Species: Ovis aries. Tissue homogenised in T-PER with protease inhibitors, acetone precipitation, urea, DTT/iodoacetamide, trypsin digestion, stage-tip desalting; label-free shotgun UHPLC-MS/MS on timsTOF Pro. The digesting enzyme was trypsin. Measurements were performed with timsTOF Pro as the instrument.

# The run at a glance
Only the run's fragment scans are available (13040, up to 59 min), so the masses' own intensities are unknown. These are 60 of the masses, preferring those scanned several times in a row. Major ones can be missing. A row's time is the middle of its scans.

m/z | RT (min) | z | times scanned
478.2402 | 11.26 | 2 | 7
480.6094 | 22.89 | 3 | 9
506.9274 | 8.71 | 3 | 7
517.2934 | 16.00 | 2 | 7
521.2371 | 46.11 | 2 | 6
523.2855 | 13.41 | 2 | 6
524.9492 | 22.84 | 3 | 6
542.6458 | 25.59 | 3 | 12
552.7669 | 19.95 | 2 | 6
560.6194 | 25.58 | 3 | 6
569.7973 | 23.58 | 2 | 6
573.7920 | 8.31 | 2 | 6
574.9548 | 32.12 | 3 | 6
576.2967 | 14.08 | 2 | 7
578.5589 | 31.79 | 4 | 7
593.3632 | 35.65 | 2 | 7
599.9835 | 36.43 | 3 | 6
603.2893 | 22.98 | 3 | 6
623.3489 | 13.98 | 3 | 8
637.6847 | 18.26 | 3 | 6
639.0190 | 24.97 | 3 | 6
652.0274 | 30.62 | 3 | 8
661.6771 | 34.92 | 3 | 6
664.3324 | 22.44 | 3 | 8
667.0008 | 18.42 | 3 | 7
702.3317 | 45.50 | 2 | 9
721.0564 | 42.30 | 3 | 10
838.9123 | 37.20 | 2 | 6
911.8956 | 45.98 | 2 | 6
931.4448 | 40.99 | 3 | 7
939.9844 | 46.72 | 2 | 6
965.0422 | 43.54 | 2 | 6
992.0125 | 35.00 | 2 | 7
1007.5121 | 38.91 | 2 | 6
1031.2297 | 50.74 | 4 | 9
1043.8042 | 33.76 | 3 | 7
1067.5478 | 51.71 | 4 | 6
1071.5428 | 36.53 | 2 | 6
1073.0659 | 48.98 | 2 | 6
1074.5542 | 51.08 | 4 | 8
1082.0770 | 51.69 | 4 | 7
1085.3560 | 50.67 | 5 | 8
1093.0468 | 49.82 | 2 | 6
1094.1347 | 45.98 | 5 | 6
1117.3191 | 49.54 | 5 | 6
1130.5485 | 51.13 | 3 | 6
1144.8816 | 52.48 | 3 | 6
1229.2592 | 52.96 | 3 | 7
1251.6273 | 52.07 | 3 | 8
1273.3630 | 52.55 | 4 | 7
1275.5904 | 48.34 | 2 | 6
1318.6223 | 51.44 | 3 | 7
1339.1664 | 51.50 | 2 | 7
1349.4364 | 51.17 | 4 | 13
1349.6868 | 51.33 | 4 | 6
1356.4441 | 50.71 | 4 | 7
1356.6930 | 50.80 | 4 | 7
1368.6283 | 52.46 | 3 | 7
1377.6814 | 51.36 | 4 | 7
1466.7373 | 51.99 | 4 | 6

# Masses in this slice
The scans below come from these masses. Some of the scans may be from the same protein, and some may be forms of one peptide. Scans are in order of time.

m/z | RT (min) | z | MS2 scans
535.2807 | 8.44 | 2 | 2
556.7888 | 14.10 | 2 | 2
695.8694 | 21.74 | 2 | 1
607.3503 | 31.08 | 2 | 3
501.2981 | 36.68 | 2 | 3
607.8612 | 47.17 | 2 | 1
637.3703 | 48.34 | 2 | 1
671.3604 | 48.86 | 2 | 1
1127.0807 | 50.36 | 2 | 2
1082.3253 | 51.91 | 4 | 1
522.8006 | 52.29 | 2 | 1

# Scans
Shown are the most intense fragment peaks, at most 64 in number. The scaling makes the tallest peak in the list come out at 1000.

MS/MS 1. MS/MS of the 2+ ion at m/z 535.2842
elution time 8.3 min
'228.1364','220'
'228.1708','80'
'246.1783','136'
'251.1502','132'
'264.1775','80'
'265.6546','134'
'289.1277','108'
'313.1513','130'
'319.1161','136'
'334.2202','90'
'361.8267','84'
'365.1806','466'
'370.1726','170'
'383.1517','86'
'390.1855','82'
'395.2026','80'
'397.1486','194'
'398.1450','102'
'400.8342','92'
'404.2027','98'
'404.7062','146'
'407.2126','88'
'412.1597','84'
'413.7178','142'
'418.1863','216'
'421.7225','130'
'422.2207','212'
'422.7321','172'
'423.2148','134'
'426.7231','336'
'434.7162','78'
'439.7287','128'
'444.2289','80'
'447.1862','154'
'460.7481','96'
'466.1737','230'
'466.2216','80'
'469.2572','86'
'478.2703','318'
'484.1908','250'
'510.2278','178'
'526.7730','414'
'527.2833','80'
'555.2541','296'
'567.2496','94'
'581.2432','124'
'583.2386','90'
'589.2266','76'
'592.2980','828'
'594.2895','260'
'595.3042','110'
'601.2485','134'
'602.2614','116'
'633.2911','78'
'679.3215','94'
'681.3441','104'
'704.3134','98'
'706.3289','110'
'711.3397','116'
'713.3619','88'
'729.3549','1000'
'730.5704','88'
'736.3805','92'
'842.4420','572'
Suggested sequence: NIIHGSDSVK
Certainty: probable, 90%
Fragment matches: {"228.1364": "b2", "228.1708": "y2-18", "246.1783": "y2", "365.1806": "y7^2+", "395.2026": "IHGS internal", "397.1486": "HGSD internal", "421.7225": "y8^2+", "469.2572": "y9-18^2+", "478.2703": "b4", "526.7730": "precursor-17^2+", "592.2980": "y6", "711.3397": "y7-18", "729.3549": "y7", "842.4420": "y8"}

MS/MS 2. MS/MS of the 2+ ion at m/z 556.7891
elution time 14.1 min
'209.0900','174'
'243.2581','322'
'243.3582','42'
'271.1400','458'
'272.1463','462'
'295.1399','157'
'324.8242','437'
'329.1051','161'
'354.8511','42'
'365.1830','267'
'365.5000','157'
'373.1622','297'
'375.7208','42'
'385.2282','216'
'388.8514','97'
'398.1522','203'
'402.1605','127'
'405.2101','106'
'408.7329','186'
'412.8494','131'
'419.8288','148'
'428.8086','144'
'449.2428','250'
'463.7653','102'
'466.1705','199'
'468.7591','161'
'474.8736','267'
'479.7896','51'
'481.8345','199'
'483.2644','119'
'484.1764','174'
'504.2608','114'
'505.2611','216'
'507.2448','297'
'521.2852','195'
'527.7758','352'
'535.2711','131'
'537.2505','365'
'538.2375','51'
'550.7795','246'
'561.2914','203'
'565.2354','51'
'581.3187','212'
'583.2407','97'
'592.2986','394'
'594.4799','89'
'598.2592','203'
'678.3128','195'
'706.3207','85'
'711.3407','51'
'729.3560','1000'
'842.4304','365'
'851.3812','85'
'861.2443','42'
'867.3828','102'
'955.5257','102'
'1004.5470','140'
Against scan 1, this peptide measures about 43.01 Da heavier. The peaks in common include that scan's y6, y7, y7^2+ and y8. Shifted by that mass: that scan's b2 to 271.1400, b4 to 521.2852.
Suggested sequence: (+43.01)-NIIHGSDSVK
Certainty: probable, 85%
Fragment matches: {"271.1400": "b2", "365.1830": "y7^2+", "504.2608": "b4-17", "521.2852": "b4", "535.2711": "y5", "592.2986": "y6", "711.3407": "y7-18", "729.3560": "y7", "842.4304": "y8", "867.3828": "b8", "955.5257": "y9"}

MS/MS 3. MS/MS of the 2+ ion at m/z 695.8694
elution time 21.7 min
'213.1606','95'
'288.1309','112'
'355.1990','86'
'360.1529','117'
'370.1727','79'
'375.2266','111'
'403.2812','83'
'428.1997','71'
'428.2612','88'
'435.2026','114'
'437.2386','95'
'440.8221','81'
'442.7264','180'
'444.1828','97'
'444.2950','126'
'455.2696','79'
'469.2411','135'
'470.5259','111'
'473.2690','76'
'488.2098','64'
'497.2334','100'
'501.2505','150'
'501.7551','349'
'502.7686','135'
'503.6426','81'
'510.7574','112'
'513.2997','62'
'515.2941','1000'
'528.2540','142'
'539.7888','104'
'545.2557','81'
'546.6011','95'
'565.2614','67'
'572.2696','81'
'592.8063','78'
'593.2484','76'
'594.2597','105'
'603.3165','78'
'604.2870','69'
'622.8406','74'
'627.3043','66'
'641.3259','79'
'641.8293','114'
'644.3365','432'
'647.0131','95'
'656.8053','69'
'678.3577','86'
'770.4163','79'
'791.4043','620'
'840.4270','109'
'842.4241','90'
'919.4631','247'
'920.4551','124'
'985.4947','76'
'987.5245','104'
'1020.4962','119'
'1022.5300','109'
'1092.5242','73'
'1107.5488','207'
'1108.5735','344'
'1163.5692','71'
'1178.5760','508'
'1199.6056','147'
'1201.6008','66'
Suggested sequence: VLASTQFEPTAAR
Certainty: confident, 99%
Fragment matches: {"213.1606": "b2", "501.7551": "y9-18^2+", "510.7574": "y9^2+", "515.2941": "y5", "627.3043": "y6-17", "644.3365": "y6", "791.4043": "y7", "919.4631": "y8", "1020.4962": "y9", "1107.5488": "y10", "1178.5760": "y11", "1199.6056": "b12-17"}

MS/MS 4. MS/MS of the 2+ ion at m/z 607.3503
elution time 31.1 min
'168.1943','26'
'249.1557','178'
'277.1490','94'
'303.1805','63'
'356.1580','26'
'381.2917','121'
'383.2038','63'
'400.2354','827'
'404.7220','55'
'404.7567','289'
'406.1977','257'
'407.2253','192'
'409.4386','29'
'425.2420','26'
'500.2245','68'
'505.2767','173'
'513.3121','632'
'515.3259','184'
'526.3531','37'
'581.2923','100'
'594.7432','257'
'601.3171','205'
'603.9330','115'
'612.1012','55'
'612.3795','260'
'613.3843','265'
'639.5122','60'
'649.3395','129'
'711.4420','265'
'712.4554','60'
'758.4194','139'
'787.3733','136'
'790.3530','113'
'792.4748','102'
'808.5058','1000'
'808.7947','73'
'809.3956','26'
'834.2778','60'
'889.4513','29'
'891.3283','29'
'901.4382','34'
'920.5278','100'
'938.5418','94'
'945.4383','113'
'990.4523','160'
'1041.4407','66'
Suggested sequence: LYEPVVIPAGR
Certainty: confident, 99%
Fragment matches: {"249.1557": "a2", "303.1805": "y3", "383.2038": "y4-17", "400.2354": "y4", "404.7567": "y8^2+", "406.1977": "b3", "425.2420": "EPVV internal", "513.3121": "y5", "612.3795": "y6", "711.4420": "y7", "808.5058": "y8", "920.5278": "y9-17"}

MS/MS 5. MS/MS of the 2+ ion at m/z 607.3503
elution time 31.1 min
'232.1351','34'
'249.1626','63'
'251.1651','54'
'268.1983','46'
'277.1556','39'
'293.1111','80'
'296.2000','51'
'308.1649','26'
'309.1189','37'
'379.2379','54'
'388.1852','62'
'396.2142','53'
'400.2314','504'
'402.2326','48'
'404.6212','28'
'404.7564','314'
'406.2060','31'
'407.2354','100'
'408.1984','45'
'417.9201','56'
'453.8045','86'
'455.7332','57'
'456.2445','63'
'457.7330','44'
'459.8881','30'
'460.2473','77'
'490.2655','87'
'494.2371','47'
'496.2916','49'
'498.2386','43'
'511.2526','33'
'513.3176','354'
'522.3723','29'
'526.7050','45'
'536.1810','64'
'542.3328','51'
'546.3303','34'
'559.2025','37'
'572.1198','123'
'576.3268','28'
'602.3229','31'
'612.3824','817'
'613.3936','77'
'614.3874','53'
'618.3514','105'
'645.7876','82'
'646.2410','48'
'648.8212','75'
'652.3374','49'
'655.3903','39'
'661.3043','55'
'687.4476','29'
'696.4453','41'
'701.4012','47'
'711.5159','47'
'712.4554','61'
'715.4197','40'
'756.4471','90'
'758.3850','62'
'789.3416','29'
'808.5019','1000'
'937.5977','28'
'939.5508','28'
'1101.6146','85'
Same precursor as scan 4 and at about the same time. The peaks in common include scan 4's y4, y5, y6, y8 and y8^2+.
Suggested sequence: LYEPVVIPAGR
Certainty: confident, 99%
Fragment matches: {"249.1626": "a2", "277.1556": "b2", "296.2000": "PVV internal", "388.1852": "b3-18", "400.2314": "y4", "404.7564": "y8^2+", "496.2916": "y5-17", "513.3176": "y5", "602.3229": "b5", "612.3824": "y6", "808.5019": "y8"}

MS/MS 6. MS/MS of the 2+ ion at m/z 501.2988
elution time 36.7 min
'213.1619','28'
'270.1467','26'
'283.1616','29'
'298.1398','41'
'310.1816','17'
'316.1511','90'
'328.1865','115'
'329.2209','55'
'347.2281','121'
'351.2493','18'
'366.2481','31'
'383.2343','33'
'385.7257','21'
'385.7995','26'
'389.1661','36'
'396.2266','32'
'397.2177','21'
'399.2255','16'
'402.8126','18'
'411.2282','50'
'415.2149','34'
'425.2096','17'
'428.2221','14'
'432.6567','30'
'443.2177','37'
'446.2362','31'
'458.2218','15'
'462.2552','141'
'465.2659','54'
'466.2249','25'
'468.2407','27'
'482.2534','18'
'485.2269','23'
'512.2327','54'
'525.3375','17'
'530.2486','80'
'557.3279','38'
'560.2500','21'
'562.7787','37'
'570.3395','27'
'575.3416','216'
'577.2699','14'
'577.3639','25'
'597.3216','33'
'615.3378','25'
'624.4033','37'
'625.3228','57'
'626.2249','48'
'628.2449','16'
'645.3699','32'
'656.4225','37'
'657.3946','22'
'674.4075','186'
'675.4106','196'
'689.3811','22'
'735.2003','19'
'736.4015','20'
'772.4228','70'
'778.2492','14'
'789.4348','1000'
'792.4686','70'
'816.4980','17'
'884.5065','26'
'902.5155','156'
Suggested sequence: VLDVLDSIK
Certainty: confident, 99%
Fragment matches: {"213.1619": "b2", "298.1398": "LDS-18 internal", "316.1511": "LDS internal", "328.1865": "b3", "329.2209": "y3-18", "347.2281": "y3", "415.2149": "VLDS internal", "462.2552": "y4", "557.3279": "y5-18", "575.3416": "y5", "674.4075": "y6", "789.4348": "y7", "884.5065": "y8-18", "902.5155": "y8"}

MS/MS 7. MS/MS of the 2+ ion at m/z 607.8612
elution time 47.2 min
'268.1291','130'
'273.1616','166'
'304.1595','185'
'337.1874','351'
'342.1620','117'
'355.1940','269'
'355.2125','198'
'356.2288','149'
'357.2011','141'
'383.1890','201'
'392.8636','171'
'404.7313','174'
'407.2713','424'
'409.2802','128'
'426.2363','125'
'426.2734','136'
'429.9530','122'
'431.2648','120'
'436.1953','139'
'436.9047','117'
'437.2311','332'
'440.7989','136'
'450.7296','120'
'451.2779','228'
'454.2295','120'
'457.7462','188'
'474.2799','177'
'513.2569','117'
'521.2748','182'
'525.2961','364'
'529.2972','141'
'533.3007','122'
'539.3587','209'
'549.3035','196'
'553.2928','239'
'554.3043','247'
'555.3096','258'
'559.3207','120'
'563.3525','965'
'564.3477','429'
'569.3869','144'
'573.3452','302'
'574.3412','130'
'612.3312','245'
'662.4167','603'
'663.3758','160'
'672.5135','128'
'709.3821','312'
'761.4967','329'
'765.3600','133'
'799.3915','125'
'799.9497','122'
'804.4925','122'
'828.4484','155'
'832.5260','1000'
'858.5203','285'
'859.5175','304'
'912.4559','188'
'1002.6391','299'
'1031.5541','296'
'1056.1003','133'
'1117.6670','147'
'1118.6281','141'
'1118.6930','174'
Suggested sequence: PDGLAVVGVFLK
Certainty: confident, 99%
Fragment matches: {"355.1940": "a4", "383.1890": "b4", "407.2713": "y3", "426.2363": "a5", "454.2295": "b5", "553.2928": "b6", "563.3525": "y5", "662.4167": "y6", "709.3821": "b8", "761.4967": "y7", "832.5260": "y8", "1002.6391": "y10", "1117.6670": "y11"}

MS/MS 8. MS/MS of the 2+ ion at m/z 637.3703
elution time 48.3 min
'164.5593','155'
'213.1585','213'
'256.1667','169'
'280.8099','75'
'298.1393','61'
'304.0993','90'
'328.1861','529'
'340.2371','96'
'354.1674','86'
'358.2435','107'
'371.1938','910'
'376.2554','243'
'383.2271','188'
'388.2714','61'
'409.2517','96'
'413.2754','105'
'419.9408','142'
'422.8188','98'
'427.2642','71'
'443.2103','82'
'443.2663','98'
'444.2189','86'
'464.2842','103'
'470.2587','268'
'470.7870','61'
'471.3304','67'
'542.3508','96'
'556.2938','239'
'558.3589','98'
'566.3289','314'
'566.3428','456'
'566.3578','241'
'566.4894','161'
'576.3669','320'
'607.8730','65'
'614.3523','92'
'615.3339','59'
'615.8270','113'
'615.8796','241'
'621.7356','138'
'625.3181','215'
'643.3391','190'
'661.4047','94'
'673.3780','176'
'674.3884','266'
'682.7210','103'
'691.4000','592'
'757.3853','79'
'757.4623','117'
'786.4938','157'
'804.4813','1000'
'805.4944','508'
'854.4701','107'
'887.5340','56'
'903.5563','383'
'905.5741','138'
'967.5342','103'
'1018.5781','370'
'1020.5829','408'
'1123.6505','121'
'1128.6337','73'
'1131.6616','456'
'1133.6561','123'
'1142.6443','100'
Suggested sequence: (+43.01)-VLDVLDSIKTK
Certainty: probable, 85%
Fragment matches: {"213.1585": "VL internal", "256.1667": "b2", "328.1861": "LDV internal", "358.2435": "y3-18", "371.1938": "b3", "376.2554": "y3", "443.2103": "DVLD internal", "443.2663": "y8-18^2+", "470.2587": "b4", "471.3304": "y4-18", "558.3589": "y5-18", "566.3289": "y10^2+", "576.3669": "y5", "673.3780": "y6-18", "691.4000": "y6", "804.4813": "y7", "903.5563": "y8", "1018.5781": "y9", "1131.6616": "y10"}

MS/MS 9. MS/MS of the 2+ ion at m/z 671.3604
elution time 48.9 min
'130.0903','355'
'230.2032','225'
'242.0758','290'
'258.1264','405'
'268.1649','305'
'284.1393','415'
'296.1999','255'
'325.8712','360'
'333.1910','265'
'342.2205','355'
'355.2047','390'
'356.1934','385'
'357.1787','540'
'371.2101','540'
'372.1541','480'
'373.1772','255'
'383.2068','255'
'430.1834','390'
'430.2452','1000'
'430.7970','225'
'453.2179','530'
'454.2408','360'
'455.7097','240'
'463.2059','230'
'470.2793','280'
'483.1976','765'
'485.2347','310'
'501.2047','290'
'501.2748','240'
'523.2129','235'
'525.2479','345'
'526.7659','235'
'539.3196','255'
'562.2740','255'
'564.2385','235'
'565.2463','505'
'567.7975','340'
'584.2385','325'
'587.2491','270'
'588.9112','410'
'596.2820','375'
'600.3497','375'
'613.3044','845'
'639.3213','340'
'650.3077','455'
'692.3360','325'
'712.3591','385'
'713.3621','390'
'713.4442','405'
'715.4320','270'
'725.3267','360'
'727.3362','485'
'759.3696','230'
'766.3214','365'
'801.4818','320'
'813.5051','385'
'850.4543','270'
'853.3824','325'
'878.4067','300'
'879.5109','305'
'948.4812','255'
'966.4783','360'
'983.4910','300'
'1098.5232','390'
Suggested sequence: AWLQNEQLNLL
Certainty: probable, 90%
Fragment matches: {"258.1264": "b2", "371.2101": "b3", "596.2820": "b5-17", "613.3044": "b5", "725.3267": "b6-17", "853.3824": "b7-17", "966.4783": "b8-17", "983.4910": "b8"}

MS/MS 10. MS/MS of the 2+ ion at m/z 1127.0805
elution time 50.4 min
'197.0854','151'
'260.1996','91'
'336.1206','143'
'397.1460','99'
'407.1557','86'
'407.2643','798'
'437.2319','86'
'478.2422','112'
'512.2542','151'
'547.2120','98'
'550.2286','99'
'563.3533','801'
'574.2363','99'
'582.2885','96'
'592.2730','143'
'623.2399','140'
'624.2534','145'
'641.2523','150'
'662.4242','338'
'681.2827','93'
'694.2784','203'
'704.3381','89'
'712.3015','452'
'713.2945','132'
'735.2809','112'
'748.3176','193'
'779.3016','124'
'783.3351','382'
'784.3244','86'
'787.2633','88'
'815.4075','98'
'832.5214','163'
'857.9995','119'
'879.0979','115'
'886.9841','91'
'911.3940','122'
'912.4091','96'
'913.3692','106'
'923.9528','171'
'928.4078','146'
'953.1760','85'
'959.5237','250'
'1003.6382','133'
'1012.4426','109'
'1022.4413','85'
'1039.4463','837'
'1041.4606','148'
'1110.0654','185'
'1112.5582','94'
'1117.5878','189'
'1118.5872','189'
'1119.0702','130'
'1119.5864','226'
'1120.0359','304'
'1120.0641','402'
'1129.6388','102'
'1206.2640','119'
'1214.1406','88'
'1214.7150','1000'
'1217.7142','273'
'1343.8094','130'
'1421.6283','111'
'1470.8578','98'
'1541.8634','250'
Compared with scan 7, this peptide measures about 1038.44 Da heavier. Shared peaks include scan 7's y3, y5, y6 and y8. Shifted by that mass: that scan's b4 to 1421.6283 (b14 here).
Suggested sequence: YGDFGTAAQQPDGLAVVGVFLK
Certainty: confident, 99%
Fragment matches: {"260.1996": "y2", "336.1206": "b3", "407.2643": "y3", "563.3533": "y5", "623.2399": "b6-18", "641.2523": "b6", "662.4242": "y6", "694.2784": "b7-18", "712.3015": "b7", "783.3351": "b8", "832.5214": "y8", "911.3940": "b9", "959.5237": "y19^2+", "1022.4413": "b10-17", "1039.4463": "b10", "1118.5872": "precursor-17^2+", "1214.7150": "y12", "1421.6283": "b14", "1470.8578": "y14", "1541.8634": "y15"}

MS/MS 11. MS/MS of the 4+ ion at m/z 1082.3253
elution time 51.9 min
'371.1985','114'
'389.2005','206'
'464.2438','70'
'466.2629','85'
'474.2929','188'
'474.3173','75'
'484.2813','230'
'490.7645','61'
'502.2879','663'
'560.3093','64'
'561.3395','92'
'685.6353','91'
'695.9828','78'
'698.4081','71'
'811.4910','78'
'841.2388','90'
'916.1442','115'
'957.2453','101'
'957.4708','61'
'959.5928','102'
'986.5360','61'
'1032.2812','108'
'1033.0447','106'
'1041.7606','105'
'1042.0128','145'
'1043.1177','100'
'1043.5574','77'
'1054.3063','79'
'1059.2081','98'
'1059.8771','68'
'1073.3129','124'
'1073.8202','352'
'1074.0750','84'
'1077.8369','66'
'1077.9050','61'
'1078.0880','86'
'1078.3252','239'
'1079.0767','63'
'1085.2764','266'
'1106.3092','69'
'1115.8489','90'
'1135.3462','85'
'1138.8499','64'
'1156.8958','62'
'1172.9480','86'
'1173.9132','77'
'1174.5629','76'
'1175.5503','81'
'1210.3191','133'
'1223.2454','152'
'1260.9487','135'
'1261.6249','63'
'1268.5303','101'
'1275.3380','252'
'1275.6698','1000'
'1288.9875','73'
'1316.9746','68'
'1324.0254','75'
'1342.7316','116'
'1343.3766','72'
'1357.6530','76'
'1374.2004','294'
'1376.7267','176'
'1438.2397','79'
Suggested sequence: no confident match

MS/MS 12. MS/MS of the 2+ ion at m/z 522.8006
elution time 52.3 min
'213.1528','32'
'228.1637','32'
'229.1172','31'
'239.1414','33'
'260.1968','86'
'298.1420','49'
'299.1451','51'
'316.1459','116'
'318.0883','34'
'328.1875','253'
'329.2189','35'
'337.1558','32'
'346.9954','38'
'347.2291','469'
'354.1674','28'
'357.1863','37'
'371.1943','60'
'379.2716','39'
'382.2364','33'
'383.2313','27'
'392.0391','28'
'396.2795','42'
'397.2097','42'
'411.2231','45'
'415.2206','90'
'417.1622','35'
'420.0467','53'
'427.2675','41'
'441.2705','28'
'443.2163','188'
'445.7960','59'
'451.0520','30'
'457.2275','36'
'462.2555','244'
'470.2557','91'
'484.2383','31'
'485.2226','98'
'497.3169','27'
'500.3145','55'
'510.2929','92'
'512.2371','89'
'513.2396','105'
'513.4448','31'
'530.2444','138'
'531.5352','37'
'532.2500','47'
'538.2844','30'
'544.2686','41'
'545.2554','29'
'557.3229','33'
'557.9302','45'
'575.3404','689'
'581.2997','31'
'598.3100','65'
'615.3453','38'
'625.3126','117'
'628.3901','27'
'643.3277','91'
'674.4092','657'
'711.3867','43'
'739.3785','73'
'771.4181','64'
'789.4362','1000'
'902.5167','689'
Against scan 6, the neutral mass is about 43.00 Da heavier. The peaks in common include that scan's y3, y4, y5, y6, y7 and y8. Shifted by that mass: that scan's b3 to 371.1943.
Suggested sequence: (+43.01)-VLDVLDSIK
Certainty: probable, 85%
Fragment matches: {"229.1172": "LD internal", "260.1968": "y2", "328.1875": "LDV internal", "329.2189": "y3-18", "347.2291": "y3", "371.1943": "b3", "415.2206": "VLDS internal", "441.2705": "LDVL internal", "443.2163": "DVLD internal", "462.2555": "y4", "575.3404": "y5", "674.4092": "y6", "771.4181": "y7-18", "789.4362": "y7", "902.5167": "y8"}

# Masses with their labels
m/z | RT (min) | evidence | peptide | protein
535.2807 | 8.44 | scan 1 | NIIHGSDSVK | Nucleoside diphosphate kinase (A0A835ZYB4)
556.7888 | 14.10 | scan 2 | (+43.01)-NIIHGSDSVK | Nucleoside diphosphate kinase (A0A835ZYB4)
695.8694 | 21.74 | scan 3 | VLASTQFEPTAAR | Endoplasmic reticulum aminopeptidase 1 (A0A6P3TSR9)
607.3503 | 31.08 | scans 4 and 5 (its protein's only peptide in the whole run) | LYEPVVIPAGR | Neutrophil cytosol factor 2 (A0A836A5M3) (rests on one peptide)
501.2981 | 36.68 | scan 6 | VLDVLDSIK | CA2
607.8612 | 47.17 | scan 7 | PDGLAVVGVFLK | CA2
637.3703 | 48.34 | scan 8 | (+43.01)-VLDVLDSIKTK | CA2
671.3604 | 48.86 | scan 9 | AWLQNEQLNLL | Endoplasmic reticulum aminopeptidase 1 (A0A6P3TSR9)
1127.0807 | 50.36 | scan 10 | YGDFGTAAQQPDGLAVVGVFLK | CA2
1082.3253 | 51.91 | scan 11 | unknown | -
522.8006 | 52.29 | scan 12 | (+43.01)-VLDVLDSIK | CA2

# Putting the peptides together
- Scans 3 and 9: 2 peptides of Endoplasmic reticulum aminopeptidase 1 (JEQ12_017116, A0A6P3TSR9). These scans cover residues 236-248 and 991-1001 of its 1001 residues.
- Scans 6, 7, 8, 10 and 12: 4 peptides of Carbonic anhydrase 2 (CA2, P00922). These scans cover residues 127-148 and 159-169 of its 260 residues.